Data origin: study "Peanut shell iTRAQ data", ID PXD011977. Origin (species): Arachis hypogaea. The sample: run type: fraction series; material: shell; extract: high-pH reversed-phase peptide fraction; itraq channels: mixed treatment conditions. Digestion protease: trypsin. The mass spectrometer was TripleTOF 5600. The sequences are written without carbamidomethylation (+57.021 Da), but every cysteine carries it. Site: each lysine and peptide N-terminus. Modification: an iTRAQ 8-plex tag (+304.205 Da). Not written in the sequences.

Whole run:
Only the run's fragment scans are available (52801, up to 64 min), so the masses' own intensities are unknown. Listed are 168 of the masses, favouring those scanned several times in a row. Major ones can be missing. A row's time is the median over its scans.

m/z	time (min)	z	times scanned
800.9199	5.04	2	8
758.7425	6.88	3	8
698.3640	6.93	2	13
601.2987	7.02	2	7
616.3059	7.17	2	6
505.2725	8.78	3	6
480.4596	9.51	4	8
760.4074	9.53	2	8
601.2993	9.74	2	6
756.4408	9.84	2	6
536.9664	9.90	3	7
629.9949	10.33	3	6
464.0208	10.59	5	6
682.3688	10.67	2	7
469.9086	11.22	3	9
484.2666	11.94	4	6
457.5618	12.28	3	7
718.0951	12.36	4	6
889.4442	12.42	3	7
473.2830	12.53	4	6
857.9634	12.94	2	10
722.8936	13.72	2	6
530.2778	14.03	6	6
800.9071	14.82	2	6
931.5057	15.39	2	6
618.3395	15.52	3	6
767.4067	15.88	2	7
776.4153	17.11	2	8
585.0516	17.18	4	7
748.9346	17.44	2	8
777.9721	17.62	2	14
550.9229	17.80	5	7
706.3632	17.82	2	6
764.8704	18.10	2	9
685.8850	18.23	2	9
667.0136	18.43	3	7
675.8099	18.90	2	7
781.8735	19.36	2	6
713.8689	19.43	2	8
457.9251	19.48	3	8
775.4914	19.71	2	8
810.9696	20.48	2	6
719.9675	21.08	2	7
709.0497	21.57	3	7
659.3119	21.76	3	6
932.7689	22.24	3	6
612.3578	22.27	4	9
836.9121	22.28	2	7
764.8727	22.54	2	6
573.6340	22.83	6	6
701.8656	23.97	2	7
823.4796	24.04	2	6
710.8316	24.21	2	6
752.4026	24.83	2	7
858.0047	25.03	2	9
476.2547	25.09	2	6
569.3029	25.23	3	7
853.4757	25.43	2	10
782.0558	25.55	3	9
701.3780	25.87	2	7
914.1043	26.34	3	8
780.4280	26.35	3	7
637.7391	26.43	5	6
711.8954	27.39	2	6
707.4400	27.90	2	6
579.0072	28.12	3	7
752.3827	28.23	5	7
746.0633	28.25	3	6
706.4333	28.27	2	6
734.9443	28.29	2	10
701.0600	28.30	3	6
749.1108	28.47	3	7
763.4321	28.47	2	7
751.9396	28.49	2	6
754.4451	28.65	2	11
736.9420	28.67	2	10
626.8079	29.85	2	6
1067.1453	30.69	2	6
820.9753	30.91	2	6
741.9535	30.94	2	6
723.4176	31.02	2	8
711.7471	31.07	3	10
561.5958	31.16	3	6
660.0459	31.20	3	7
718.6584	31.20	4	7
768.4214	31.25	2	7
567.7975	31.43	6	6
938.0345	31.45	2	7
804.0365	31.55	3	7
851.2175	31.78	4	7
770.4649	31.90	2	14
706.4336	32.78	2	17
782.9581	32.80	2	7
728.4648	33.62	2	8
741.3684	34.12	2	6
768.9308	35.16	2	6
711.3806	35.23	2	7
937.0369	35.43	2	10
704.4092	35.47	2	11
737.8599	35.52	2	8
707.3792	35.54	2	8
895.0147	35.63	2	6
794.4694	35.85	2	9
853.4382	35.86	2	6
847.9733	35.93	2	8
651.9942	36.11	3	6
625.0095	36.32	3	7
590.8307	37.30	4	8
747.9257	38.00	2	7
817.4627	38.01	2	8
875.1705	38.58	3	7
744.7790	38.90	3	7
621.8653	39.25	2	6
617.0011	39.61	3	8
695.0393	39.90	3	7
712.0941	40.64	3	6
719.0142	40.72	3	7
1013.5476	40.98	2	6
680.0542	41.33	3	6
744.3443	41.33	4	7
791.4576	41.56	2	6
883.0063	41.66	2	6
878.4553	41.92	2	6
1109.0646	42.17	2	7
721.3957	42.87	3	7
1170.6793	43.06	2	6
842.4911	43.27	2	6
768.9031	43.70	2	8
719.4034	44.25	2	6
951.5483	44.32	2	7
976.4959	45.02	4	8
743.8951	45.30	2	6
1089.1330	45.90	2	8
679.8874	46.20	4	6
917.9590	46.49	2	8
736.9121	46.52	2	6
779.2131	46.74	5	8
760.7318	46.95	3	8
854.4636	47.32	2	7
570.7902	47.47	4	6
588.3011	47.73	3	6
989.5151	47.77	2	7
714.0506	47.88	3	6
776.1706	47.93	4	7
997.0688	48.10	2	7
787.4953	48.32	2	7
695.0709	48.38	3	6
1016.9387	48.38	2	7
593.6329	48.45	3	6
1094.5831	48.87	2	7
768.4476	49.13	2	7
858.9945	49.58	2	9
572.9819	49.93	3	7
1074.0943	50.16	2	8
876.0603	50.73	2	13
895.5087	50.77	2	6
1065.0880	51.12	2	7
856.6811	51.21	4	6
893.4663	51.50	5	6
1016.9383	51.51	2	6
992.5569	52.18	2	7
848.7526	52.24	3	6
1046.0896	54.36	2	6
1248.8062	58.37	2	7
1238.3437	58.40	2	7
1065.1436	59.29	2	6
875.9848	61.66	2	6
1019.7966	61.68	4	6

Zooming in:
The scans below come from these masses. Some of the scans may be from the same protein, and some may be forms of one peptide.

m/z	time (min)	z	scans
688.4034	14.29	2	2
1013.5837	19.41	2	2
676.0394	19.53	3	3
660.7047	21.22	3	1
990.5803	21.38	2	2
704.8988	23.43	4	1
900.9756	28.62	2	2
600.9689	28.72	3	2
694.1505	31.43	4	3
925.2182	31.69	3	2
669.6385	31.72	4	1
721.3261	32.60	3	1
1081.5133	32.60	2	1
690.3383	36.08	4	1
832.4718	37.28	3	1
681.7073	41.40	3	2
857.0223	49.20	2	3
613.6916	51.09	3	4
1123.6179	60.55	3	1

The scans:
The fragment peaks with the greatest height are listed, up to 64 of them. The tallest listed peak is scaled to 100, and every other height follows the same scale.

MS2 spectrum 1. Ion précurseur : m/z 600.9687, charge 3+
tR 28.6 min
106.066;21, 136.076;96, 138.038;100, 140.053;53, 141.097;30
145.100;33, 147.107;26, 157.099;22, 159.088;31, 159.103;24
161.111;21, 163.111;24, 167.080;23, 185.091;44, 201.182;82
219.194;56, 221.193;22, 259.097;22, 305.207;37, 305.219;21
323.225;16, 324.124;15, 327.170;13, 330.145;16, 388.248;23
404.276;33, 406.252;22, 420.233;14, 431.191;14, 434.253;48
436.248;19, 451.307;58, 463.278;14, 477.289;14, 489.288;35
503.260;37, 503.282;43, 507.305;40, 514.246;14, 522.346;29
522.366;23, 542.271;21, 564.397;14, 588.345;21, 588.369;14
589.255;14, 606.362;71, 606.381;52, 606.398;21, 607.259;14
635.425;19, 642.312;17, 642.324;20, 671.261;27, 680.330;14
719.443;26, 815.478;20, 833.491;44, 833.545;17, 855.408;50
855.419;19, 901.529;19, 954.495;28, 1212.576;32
Identified fragments: 324.124 (y3 +TM(+15.99)G), 671.261 (y6 +PSY), 406.252 (b1 +T), 507.305 (b2 +T), 606.381 (b3 +V), 719.443 (b4 +I), 833.491 (b5 +N), 489.288 (b2-H2O), 588.369 (b3-H2O), 815.478 (b5-H2O), 136.076 (immonium Y), 305.207 (intact tag)
Peptide call: TTVINLPSPSYTM(+15.99)G [0.90]
From: NADP-dependent glyceraldehyde-3-phosphate dehydrogenase (Ahy_B01g055207, A0A445AVK1)

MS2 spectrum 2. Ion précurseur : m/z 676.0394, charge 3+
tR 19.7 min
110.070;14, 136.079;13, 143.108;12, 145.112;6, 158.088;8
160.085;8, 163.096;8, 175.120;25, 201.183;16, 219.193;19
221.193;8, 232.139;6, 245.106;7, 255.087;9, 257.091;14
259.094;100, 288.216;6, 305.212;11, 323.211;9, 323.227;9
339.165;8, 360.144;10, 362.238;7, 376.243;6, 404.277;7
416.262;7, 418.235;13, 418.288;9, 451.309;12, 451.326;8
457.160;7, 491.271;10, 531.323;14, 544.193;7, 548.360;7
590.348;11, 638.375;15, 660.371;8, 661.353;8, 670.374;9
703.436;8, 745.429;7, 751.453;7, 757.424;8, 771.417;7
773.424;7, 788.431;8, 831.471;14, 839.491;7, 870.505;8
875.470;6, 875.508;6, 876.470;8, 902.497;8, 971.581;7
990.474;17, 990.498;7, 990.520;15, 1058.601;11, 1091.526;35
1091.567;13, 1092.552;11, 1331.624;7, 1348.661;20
Identified fragments: 175.120 (y1 +R), 232.139 (y2 +G), 416.262 (y4 +AI), 757.424 (y7 +NNL), 870.505 (y8 +I), 971.581 (y9 +T), 1058.601 (y10 +S), 491.271 (b2 +EG), 590.348 (b3 +V), 703.436 (b4 +I), 788.431 (y15-NH3²⁺), 670.374 (precursor-NH3³⁺), 110.070 (immonium H), 305.212 (intact tag)
Peptide call: EGVIQHSTINNLAIGR [0.99]
From: thioredoxin-dependent peroxiredoxin (Ahy_A02g005667, A0A445E7Y2)

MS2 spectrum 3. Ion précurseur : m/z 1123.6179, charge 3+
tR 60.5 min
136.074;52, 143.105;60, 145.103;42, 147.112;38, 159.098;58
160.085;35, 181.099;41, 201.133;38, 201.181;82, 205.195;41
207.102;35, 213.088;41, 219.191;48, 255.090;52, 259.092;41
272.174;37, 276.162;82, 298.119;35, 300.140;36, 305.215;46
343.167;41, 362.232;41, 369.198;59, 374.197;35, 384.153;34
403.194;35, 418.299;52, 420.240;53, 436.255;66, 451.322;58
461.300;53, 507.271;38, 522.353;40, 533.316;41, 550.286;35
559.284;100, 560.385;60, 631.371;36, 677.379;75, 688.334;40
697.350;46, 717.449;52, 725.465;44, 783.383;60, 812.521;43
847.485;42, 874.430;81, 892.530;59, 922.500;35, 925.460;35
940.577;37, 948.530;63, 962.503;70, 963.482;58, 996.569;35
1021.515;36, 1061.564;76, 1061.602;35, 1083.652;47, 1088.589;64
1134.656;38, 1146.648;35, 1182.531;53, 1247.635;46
Identified fragments: 725.465 (y6), 1083.652 (y10), 420.240 (b1 +D), 507.271 (b2 +S), 677.379 (b4 +VA), 847.485 (b6 +VA), 962.503 (b7 +D), 1061.564 (b8 +V), 1247.635 (b9 +W), 533.316 (y10-H2O²⁺), 136.074 (immonium Y), 305.215 (intact tag)
Peptide call: DSVAVADVWPSTSAFDGYLSALSPLQLVR [0.90]
From: TBCC domain-containing protein 1 (Ahy_A06g026663, A0A445CL94)

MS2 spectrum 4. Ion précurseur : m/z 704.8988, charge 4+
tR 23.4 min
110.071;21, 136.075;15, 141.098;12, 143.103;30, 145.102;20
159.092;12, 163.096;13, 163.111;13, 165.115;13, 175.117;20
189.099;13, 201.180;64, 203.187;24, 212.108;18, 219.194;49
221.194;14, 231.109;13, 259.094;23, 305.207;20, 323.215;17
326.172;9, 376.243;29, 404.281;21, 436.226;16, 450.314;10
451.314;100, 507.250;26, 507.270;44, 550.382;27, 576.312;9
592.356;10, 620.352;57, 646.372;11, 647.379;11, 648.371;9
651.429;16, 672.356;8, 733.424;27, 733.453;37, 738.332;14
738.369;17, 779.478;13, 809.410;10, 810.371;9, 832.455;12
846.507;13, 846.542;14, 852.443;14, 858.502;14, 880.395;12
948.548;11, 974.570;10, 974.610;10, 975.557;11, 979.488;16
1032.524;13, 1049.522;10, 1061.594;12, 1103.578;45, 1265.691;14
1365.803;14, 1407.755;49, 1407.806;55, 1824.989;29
Identified fragments: 451.314 (y1 +K), 550.382 (y2 +V), 651.429 (y3 +T), 779.478 (y4 +Q), 1265.691 (y10), 507.270 (b2 +SD), 620.352 (b3 +I), 733.453 (b4 +L), 846.507 (b5 +I), 974.570 (b6 +Q), 1824.989 (b14), 974.610 (y7-H2O), 975.557 (y7-NH3), 592.356 (a3)
Peptide call: SDILIQIPNRPASDAAAQTVK [0.99]
From: Chaperone protein ClpB1 (Ahy_A01g000191, A0A445EJN5)

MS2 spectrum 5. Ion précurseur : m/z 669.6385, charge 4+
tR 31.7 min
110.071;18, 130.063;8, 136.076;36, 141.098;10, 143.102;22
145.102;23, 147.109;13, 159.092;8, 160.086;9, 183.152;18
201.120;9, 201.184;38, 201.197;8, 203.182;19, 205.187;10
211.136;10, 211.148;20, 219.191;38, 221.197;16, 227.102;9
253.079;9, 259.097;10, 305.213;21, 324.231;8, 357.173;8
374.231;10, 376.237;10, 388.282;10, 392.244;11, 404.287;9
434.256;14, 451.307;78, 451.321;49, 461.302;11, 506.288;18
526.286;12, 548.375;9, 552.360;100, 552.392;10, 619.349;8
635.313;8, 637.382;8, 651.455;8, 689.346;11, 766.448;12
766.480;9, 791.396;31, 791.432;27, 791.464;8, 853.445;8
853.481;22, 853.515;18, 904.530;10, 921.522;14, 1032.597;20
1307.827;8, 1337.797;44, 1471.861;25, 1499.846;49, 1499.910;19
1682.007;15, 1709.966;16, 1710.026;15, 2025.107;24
Identified fragments: 451.321 (y1 +K), 552.360 (y2 +T), 766.448 (y4 +DV), 853.481 (y5 +S), 392.244 (b1 +S), 506.288 (b3 +GG), 791.432 (b6 +LGD), 1499.846 (b9 +LKY), 1710.026 (b11 +PL), 1682.007 (a11), 526.286 (internal-PLISD), 136.076 (immonium Y), 305.213 (intact tag)
Peptide call: SGGLGDLKYPLISDVTK [0.99]
From: a variant or close relative of thioredoxin-dependent peroxiredoxin (Ahy_A02g005667, A0A445E7Y2)

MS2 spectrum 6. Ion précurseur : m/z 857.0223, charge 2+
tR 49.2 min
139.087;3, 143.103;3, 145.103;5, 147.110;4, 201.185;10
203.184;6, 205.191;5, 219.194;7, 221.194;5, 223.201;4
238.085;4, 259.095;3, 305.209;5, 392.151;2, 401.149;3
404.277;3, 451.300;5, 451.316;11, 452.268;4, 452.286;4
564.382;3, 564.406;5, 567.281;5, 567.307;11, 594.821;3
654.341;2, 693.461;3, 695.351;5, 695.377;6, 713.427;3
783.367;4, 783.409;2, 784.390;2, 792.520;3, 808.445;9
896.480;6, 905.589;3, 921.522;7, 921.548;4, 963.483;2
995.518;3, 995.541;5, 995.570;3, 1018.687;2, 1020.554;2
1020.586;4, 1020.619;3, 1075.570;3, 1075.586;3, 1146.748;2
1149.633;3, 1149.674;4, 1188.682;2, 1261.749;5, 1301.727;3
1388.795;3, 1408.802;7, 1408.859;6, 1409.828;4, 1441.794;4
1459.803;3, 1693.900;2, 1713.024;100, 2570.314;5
Identified fragments: 451.316 (y1 +K), 564.406 (y2 +L), 693.461 (y3 +E), 792.520 (y4 +V), 905.589 (y5 +L), 1018.687 (y6 +L), 1146.748 (y7 +Q), 1261.749 (y8 +D), 452.286 (b1 +F), 567.307 (b2 +D), 695.377 (b3 +Q), 808.445 (b4 +L), 921.548 (b5 +L), 1020.619 (b6 +V), 1149.633 (b7 +E)
Peptide call: FDQLLVELK [0.99]
From: ATP synthase subunit d, mitochondrial (Ahy_A09g041504, A0A444XT34)

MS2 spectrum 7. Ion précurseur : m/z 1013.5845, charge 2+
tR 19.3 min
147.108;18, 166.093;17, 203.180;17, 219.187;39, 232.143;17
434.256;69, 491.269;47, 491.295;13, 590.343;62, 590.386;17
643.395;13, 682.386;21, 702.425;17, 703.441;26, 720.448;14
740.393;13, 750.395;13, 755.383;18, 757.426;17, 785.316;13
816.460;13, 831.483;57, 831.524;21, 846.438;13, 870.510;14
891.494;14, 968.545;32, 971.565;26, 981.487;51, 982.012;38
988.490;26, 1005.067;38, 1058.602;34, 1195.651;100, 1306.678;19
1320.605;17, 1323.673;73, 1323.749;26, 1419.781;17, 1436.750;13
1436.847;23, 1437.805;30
Same neutral mass as scan 2, in a different charge state and at about the same time. The peaks in common include scan 2's b2, b3, b4, y2, y7, y8, y9 and y10.
Identified fragments: 232.143 (y2 +GR), 643.395 (y6), 757.426 (y7 +N), 870.510 (y8 +I), 971.565 (y9 +T), 1058.602 (y10 +S), 1195.651 (y11 +H), 434.256 (b1 +E), 491.269 (b2 +G), 590.343 (b3 +V), 703.441 (b4 +I), 831.483 (b5 +Q), 968.545 (b6 +H), 740.393 (y7-NH3), 1306.678 (y12-NH3), 1419.781 (y13-NH3), 1005.067 (precursor-NH3²⁺)
Peptide call: EGVIQHSTINNLAIGR [0.99]
From: thioredoxin-dependent peroxiredoxin (Ahy_A02g005667, A0A445E7Y2)

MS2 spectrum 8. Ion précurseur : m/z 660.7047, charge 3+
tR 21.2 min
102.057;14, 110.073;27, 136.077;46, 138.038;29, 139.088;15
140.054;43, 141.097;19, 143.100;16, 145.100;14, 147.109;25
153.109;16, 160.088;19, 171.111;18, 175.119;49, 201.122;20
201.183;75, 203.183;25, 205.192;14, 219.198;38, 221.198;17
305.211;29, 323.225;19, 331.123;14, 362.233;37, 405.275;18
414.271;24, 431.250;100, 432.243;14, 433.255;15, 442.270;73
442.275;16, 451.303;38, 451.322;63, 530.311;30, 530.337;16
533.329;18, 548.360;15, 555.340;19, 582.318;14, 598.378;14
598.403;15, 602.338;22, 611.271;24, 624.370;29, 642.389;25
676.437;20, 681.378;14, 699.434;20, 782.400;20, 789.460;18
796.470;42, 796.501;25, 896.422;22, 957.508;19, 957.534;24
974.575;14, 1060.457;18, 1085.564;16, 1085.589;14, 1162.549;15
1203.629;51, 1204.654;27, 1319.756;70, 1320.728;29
Identified fragments: 451.322 (y1 +K), 598.378 (y2 +F), 699.434 (y3 +T), 796.501 (y4 +P), 442.270 (b1 +H), 642.389 (b3 +LS), 957.534 (b6 +LSD), 1085.589 (b7 +Q), 1320.728 (y9-H2O), 624.370 (b3-H2O), 414.271 (a1), 331.123 (internal-SDQ), 110.073 (immonium H), 305.211 (intact tag)
Peptide call: HLSLSDQVPTFK [0.99]
From: GRAM domain-containing protein (Ahy_A05g023618, A0A445D405)

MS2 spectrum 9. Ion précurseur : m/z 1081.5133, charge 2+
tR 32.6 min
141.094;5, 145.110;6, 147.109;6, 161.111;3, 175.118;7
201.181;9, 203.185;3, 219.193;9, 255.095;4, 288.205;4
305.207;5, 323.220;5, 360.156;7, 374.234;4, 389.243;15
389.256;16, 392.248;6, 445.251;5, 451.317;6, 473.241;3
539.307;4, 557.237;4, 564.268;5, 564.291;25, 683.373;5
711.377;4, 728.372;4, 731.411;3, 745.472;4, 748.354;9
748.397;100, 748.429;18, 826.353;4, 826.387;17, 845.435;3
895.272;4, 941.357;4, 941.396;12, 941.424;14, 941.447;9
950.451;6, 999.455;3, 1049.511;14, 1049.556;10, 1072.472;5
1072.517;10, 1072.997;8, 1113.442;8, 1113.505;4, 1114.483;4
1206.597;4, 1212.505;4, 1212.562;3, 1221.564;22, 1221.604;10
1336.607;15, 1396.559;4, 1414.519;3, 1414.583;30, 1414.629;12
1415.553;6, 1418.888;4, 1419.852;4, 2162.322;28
Identified fragments: 175.118 (y1 +R), 389.256 (y3 +IT), 748.397 (y6 +PFD), 950.451 (y8 +SD), 1049.511 (y9 +V), 1221.564 (y11 +GD), 1336.607 (y12 +D), 392.248 (b1 +S), 564.291 (b3 +GD), 826.387 (b5 +FD), 941.424 (b6 +D), 1113.442 (b8 +GD), 1414.583 (b11 +VSD), 1396.559 (b11-H2O), 1072.472 (precursor-H2O²⁺), 1072.997 (precursor-NH3²⁺), 360.156 (internal-DPF), 473.241 (internal-PFDI)
Peptide call: SGDFDDGDVSDPFDITR [0.99]
From: Calcium-transporting ATPase (Ahy_B03g065774, A0A445A2B3)

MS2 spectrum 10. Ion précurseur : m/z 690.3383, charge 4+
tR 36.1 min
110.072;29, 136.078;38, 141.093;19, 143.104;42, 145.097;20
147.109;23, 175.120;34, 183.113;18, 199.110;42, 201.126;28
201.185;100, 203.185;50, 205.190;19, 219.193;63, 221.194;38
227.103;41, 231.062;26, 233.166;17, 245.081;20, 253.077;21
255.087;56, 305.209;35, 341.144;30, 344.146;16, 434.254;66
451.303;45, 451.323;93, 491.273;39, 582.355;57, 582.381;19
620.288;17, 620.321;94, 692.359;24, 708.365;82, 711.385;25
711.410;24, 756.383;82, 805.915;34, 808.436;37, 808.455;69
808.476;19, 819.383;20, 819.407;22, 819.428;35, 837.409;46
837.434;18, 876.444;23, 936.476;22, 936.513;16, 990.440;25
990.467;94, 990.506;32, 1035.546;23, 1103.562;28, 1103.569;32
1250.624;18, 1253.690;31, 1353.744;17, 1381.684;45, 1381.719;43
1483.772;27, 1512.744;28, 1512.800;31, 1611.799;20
Identified fragments: 451.323 (y1 +K), 582.355 (y2 +M), 711.410 (y3 +E), 808.455 (y4 +P), 434.254 (b1 +E), 491.273 (b2 +G), 620.321 (b3 +E), 819.407 (b5 +AQ), 876.444 (b6 +G), 990.467 (b7 +N), 1103.562 (b8 +L), 1250.624 (b9 +F), 344.146 (internal-LDD)
Peptide call: EGEAQGNLFLDDDELPEMK [0.99]
From: alpha-D-xyloside xylohydrolase (DS421_19g671600, A0A6B9VD99)

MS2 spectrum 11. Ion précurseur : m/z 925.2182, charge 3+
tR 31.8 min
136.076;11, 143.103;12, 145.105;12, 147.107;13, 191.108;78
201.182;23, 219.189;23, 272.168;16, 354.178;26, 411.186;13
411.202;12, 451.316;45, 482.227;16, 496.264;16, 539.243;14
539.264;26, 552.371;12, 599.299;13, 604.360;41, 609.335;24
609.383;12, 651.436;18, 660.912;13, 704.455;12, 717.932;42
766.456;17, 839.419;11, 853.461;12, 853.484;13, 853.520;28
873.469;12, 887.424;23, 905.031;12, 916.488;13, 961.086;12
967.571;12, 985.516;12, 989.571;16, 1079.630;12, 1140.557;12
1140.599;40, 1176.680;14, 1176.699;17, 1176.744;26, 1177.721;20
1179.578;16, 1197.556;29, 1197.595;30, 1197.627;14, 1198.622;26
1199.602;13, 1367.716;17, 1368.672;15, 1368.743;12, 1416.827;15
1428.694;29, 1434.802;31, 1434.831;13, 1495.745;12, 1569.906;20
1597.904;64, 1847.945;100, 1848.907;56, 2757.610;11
Identified fragments: 451.316 (y1 +K), 552.371 (y2 +T), 651.436 (y3 +V), 766.456 (y4 +D), 853.484 (y5 +S), 1176.699 (y8 +PLI), 604.360 (b7²⁺), 660.912 (b8²⁺ +L), 1434.831 (b9 +N), 717.932 (b9²⁺), 1597.904 (b10 +Y), 961.086 (b13²⁺ +PLI), 1416.827 (b9-H2O), 1569.906 (a10), 136.076 (immonium Y)
Peptide call: KAGGLGDLNYPLISDVTK [0.99]
From: thioredoxin-dependent peroxiredoxin (Ahy_A02g005667, A0A445E7Y2)

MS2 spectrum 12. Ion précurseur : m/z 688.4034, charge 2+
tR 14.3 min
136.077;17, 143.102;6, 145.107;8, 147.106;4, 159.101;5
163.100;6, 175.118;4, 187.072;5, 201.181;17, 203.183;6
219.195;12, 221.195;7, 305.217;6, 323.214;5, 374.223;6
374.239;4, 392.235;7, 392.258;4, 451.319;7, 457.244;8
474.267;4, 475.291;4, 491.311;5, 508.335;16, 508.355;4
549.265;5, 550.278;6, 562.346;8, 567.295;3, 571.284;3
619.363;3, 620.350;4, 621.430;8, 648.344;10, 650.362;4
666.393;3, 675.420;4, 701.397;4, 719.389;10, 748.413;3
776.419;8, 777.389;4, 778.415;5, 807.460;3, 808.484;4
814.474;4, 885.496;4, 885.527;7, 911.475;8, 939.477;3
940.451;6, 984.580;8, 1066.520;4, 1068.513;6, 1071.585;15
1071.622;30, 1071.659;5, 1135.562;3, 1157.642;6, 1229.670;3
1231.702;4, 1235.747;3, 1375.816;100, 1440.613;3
Identified fragments: 175.118 (y1 +R), 474.267 (y4 +PTT), 701.397 (y6 +IN), 814.474 (y7 +I), 984.580 (y9 +VA), 491.311 (b2 +SV), 562.346 (b3 +A), 457.244 (y4-NH3), 571.284 (y5-NH3), 1375.816 (precursor)
Peptide call: SVAIINPTTR [0.90]
From: NADP-dependent glyceraldehyde-3-phosphate dehydrogenase (Ahy_B01g055207, A0A445AVK1)

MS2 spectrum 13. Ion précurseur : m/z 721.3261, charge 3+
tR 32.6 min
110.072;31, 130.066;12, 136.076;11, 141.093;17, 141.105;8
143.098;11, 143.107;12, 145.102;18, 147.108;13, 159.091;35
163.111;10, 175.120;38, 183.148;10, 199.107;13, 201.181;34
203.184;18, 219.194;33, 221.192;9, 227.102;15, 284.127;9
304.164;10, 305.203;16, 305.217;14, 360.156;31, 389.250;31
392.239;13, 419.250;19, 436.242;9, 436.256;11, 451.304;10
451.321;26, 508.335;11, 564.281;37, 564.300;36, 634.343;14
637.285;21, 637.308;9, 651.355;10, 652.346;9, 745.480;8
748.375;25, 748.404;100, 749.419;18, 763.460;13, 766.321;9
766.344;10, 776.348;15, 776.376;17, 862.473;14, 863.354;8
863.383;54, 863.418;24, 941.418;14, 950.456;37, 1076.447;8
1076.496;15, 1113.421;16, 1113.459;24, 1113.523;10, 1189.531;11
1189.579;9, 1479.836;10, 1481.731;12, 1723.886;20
The same neutral mass as scan 9, in a different charge state and at about the same time. Recurring here: that scan's b1, b3, b6, b8, y1, y3, y6 and y8.
Identified fragments: 175.120 (y1 +R), 389.250 (y3 +IT), 651.355 (y5 +FD), 748.404 (y6 +P), 863.418 (y7 +D), 950.456 (y8 +S), 392.239 (b1 +S), 564.300 (b3 +GD), 941.418 (b6 +FDD), 1113.459 (b8 +GD), 360.156 (internal-DPF)
Peptide call: SGDFDDGDVSDPFDITR [0.99]
From: Calcium-transporting ATPase (Ahy_B03g065774, A0A445A2B3)

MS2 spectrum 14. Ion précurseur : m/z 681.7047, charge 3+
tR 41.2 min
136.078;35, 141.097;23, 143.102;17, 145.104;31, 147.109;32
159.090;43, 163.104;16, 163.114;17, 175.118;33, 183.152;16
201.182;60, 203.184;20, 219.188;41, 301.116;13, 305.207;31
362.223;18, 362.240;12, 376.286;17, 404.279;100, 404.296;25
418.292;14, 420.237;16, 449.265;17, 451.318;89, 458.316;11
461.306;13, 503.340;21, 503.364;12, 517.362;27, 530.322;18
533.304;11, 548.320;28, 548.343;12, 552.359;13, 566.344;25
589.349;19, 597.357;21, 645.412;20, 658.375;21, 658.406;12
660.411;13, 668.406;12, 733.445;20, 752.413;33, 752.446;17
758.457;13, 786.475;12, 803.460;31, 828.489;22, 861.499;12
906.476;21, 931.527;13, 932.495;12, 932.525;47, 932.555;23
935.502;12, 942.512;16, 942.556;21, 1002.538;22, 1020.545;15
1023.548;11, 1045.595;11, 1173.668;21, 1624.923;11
Identified fragments: 175.118 (y1 +R), 458.316 (y4 +AVL), 828.489 (y8), 404.279 (b1 +V), 503.340 (b2 +V), 803.460 (b5 +GQD), 931.527 (b6 +Q), 1002.538 (b7 +A), 548.320 (y11-NH3²⁺), 376.286 (a1)
Peptide call: VVGQDQAVNAVAEAVLR [0.98]
From: Chaperone protein ClpB1 (Ahy_A01g000191, A0A445EJN5)

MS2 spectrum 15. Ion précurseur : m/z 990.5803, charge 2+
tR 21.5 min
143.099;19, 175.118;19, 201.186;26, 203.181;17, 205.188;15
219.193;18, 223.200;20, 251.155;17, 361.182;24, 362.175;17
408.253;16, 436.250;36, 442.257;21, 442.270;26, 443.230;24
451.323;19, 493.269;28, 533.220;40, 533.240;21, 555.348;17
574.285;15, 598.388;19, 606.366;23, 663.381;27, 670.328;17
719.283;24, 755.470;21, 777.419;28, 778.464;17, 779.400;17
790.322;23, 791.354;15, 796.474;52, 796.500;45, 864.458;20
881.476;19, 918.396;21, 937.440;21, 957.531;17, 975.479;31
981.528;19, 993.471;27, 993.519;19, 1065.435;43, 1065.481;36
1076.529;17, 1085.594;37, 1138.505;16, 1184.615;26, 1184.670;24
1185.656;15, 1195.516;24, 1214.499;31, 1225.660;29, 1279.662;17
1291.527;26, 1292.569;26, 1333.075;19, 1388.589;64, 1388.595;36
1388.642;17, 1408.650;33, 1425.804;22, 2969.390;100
Same neutral mass as scan 8, at another charge and at about the same time. Shared peaks include that scan's b1, b6, b7, y1, y2 and y4.
Identified fragments: 451.323 (y1 +K), 598.388 (y2 +F), 796.500 (y4 +PT), 1225.660 (y8), 1425.804 (y10 +SL), 442.270 (b1 +H), 555.348 (b2 +L), 755.470 (b4 +SL), 957.531 (b6 +SD), 1085.594 (b7 +Q), 1184.670 (b8 +V), 778.464 (y4-H2O)
Peptide call: HLSLSDQVPTFK [0.99]
From: GRAM domain-containing protein (Ahy_A05g023618, A0A445D405)

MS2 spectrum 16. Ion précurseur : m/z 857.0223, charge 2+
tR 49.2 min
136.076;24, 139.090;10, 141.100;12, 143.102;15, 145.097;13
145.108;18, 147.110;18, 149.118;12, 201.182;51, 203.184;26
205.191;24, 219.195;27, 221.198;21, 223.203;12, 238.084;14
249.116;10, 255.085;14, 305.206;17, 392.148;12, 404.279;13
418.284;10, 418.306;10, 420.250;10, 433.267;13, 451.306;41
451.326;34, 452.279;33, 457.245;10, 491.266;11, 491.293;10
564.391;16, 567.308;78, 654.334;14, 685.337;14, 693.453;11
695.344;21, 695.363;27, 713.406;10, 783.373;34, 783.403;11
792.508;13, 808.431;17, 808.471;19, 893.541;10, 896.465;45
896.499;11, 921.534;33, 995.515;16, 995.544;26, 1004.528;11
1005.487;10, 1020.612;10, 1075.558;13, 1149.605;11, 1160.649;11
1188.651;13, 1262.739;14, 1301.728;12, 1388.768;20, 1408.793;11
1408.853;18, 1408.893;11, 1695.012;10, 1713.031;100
Same precursor as scan 6 and at about the same time. Shared peaks include scan 6's b1, b2, b3, b5, b6, y1, y3 and y4.
Identified fragments: 451.326 (y1 +K), 564.391 (y2 +L), 693.453 (y3 +E), 792.508 (y4 +V), 452.279 (b1 +F), 567.308 (b2 +D), 695.363 (b3 +Q), 921.534 (b5 +LL), 1020.612 (b6 +V), 1262.739 (b8 +EL), 893.541 (a5), 1713.031 (precursor)
Peptide call: FDQLLVELK [0.99]
From: ATP synthase subunit d, mitochondrial (Ahy_A09g041504, A0A444XT34)

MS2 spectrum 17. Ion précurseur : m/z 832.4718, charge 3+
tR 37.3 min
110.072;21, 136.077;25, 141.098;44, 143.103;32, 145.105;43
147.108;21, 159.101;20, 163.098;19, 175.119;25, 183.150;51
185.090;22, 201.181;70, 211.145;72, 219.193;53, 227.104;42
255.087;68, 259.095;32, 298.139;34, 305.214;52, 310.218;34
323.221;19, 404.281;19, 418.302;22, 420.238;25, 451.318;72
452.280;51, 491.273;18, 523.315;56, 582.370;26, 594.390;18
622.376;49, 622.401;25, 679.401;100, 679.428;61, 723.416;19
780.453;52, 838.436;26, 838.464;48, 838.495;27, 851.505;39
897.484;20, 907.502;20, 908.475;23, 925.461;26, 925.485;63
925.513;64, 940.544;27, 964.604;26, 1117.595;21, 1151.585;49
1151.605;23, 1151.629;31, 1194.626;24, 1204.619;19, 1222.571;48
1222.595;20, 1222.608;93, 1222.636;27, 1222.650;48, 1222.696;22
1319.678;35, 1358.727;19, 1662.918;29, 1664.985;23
Identified fragments: 451.318 (y1 +K), 582.370 (y2 +M), 679.401 (y3 +P), 780.453 (y4 +T), 851.505 (y5 +A), 452.280 (b1 +F), 523.315 (b2 +A), 622.376 (b3 +V), 838.464 (b5 +TD), 925.485 (b6 +S), 1151.585 (b8 +PE), 1222.636 (b9 +A), 1319.678 (b10 +P), 1204.619 (b9-H2O), 594.390 (a3), 1194.626 (a9), 298.139 (internal-PEA), 305.214 (intact tag)
Peptide call: FAVTDSPEAPLVIATPMK [0.99]
From: Uncharacterized protein (Ahy_A08g037904, A0A445BSA2)

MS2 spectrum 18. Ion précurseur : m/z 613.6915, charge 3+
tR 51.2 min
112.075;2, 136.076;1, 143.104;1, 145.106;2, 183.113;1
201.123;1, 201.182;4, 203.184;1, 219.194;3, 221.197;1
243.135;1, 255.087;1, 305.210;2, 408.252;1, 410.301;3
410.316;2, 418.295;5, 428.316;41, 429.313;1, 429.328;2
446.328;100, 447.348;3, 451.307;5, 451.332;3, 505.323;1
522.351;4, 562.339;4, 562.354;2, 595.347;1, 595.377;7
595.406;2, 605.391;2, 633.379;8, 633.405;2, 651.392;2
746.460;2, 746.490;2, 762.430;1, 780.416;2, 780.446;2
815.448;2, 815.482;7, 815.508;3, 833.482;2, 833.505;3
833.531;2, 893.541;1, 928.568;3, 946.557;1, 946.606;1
Identified fragments: 522.351 (y2 +AK), 651.392 (y3 +E), 780.446 (y4 +E), 893.541 (y5 +I), 418.295 (b1 +L), 505.323 (b2 +S), 562.354 (b3 +G), 633.379 (b4 +A), 746.460 (b5 +L), 833.505 (b6 +S), 946.606 (b7 +L), 762.430 (y4-H2O), 595.347 (y8-NH3²⁺), 815.482 (b6-H2O), 928.568 (b7-H2O), 605.391 (a4), 305.210 (intact tag)
Peptide call: LSGALSLIEEAK [0.99]
From: Thylakoid lumenal 29 kDa protein, chloroplastic (Ahy_B07g086175, A0A444Y967)

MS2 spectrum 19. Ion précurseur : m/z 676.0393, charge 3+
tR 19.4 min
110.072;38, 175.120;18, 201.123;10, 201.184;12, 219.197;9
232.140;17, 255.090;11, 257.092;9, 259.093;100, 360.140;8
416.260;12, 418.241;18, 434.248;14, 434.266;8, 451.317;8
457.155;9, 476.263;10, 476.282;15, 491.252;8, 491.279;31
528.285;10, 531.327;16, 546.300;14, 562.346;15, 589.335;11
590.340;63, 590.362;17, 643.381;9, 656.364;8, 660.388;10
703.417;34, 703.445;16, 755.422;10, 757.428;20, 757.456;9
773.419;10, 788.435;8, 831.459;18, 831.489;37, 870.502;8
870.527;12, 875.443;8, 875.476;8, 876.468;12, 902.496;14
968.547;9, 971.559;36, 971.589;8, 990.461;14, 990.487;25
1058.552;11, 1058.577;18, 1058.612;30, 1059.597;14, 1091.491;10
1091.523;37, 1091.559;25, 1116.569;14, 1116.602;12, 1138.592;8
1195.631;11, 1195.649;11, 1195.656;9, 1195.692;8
Same precursor as scan 2 and at about the same time. Shared peaks include scan 2's b2, b3, y1, y2, y4, y7 and y10.
Identified fragments: 175.120 (y1 +R), 232.140 (y2 +G), 416.260 (y4 +AI), 643.381 (y6 +NL), 757.428 (y7 +N), 870.527 (y8 +I), 971.559 (y9 +T), 1058.612 (y10 +S), 1195.656 (y11 +H), 434.248 (b1 +E), 491.279 (b2 +G), 590.340 (b3 +V), 703.417 (b4 +I), 831.489 (b5 +Q), 968.547 (b6 +H), 528.285 (b7²⁺ +S), 589.335 (y11-H2O²⁺), 788.435 (y15-NH3²⁺), 476.263 (b6-NH3²⁺), 562.346 (a3), 110.072 (immonium H)
Peptide call: EGVIQHSTINNLAIGR [0.99]
From: thioredoxin-dependent peroxiredoxin (Ahy_A02g005667, A0A445E7Y2)

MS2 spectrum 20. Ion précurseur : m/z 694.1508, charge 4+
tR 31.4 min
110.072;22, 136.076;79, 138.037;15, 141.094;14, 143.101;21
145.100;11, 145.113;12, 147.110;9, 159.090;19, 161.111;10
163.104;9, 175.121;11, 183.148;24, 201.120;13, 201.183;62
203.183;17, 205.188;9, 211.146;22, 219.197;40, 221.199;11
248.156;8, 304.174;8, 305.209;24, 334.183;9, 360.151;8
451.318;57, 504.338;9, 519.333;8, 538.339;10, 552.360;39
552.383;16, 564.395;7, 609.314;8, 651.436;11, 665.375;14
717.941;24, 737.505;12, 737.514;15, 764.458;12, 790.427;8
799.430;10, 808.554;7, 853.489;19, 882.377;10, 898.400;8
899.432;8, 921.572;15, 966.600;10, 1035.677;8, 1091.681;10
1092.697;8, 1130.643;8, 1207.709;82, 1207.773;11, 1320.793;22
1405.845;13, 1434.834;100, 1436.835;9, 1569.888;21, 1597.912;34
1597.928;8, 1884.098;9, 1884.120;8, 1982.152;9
Same neutral mass as scan 11, in a different charge state and at about the same time. Recurring here: scan 11's b9, b9²⁺, b10, y1, y2, y3 and y5.
Identified fragments: 451.318 (y1 +K), 552.360 (y2 +T), 651.436 (y3 +V), 853.489 (y5 +SD), 737.514 (b1 +K), 808.554 (b2 +A), 1035.677 (b5 +GGL), 1092.697 (b6 +G), 1207.709 (b7 +D), 1320.793 (b8 +L), 1434.834 (b9 +N), 717.941 (b9²⁺), 1597.912 (b10 +Y), 538.339 (b6-NH3²⁺), 183.148 (internal-PL-CO), 211.146 (internal-PL), 136.076 (immonium Y)
Peptide call: KAGGLGDLNYPLISDVTK [0.99]
From: thioredoxin-dependent peroxiredoxin (Ahy_A02g005667, A0A445E7Y2)

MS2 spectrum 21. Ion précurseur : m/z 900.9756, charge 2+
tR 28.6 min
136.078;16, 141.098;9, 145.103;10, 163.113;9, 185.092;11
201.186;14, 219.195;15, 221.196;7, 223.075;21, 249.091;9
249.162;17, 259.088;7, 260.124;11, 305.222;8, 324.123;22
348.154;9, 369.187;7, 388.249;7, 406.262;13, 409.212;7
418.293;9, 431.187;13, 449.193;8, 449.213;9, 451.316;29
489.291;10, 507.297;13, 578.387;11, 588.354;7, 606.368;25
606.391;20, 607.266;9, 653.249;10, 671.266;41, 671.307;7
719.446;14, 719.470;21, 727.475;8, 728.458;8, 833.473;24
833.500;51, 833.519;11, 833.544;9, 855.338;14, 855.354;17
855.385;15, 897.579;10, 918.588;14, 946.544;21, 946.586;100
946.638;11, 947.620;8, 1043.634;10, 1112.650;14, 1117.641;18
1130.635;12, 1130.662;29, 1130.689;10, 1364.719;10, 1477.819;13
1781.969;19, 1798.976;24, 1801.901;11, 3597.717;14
The same neutral mass as scan 1, at another charge and at about the same time. The peaks in common include that scan's b1, b3, b5, y3 and y6.
Identified fragments: 223.075 (y2 +M(+15.99)G), 324.123 (y3 +T), 671.266 (y6 +PSY), 855.354 (y8 +PS), 406.262 (b1 +T), 606.368 (b3 +TV), 719.470 (b4 +I), 833.500 (b5 +N), 946.586 (b6 +L), 1043.634 (b7 +P), 1130.662 (b8 +S), 1477.819 (b11 +PSY), 260.124 (y3-CH4SO), 653.249 (y6-H2O), 489.291 (b2-H2O), 588.354 (b3-H2O), 1112.650 (b8-H2O), 578.387 (a3), 918.588 (a6), 185.092 (internal-PS), 249.091 (internal-TM(+15.99)), 348.154 (internal-PSY), 136.078 (immonium Y)
Peptide call: TTVINLPSPSYTM(+15.99)G [0.99]
From: NADP-dependent glyceraldehyde-3-phosphate dehydrogenase (Ahy_B01g055207, A0A445AVK1)

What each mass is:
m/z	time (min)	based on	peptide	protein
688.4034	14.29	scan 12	SVAIINPTTR	NADP-dependent glyceraldehyde-3-phosphate dehydrogenase (A0A445AVK1)
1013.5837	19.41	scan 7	EGVIQHSTINNLAIGR	thioredoxin-dependent peroxiredoxin (A0A445E7Y2)
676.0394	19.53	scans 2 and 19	EGVIQHSTINNLAIGR	thioredoxin-dependent peroxiredoxin (A0A445E7Y2)
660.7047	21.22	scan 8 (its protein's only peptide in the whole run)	HLSLSDQVPTFK	GRAM domain-containing protein (A0A445D405) (rests on one peptide)
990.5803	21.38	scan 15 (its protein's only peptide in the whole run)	HLSLSDQVPTFK	GRAM domain-containing protein (A0A445D405) (rests on one peptide)
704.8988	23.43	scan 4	SDILIQIPNRPASDAAAQTVK	Chaperone protein ClpB1 (A0A445EJN5)
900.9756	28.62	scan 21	TTVINLPSPSYTM(+15.99)G	NADP-dependent glyceraldehyde-3-phosphate dehydrogenase (A0A445AVK1)
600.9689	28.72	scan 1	TTVINLPSPSYTM(+15.99)G	NADP-dependent glyceraldehyde-3-phosphate dehydrogenase (A0A445AVK1)
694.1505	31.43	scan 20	KAGGLGDLNYPLISDVTK	thioredoxin-dependent peroxiredoxin (A0A445E7Y2)
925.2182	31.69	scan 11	KAGGLGDLNYPLISDVTK	thioredoxin-dependent peroxiredoxin (A0A445E7Y2)
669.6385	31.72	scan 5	SGGLGDLKYPLISDVTK	a variant or close relative of thioredoxin-dependent peroxiredoxin (A0A445E7Y2)
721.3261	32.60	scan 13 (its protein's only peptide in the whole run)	SGDFDDGDVSDPFDITR	Calcium-transporting ATPase (A0A445A2B3) (rests on one peptide)
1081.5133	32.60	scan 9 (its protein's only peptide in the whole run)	SGDFDDGDVSDPFDITR	Calcium-transporting ATPase (A0A445A2B3) (rests on one peptide)
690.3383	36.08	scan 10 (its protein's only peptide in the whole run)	EGEAQGNLFLDDDELPEMK	alpha-D-xyloside xylohydrolase (A0A6B9VD99) (rests on one peptide)
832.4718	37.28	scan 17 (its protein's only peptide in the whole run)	FAVTDSPEAPLVIATPMK	Uncharacterized protein (A0A445BSA2) (rests on one peptide)
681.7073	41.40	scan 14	VVGQDQAVNAVAEAVLR	Chaperone protein ClpB1 (A0A445EJN5)
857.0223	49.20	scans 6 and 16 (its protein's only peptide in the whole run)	FDQLLVELK	ATP synthase subunit d, mitochondrial (A0A444XT34) (rests on one peptide)
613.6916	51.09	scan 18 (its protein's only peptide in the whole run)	LSGALSLIEEAK	Thylakoid lumenal 29 kDa protein, chloroplastic (A0A444Y967) (rests on one peptide)
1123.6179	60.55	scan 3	DSVAVADVWPSTSAFDGYLSALSPLQLVR	TBCC domain-containing protein 1 (A0A445CL94)

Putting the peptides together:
- Scans 1, 12 and 21: 2 peptides of NADP-dependent glyceraldehyde-3-phosphate dehydrogenase (Ahy_B01g055207, A0A445AVK1). These scans cover residues 32-41 and 483-496 of its 496 residues.
- Scans 2, 5, 7, 11, 19 and 20: 3 peptides of thioredoxin-dependent peroxiredoxin (Ahy_A02g005667, A0A445E7Y2) or of its close relatives.
- Scans 4 and 14: 2 peptides of Chaperone protein ClpB1 (Ahy_A01g000191, A0A445EJN5). These scans cover residues 570-586 and 875-895 of its 910 residues.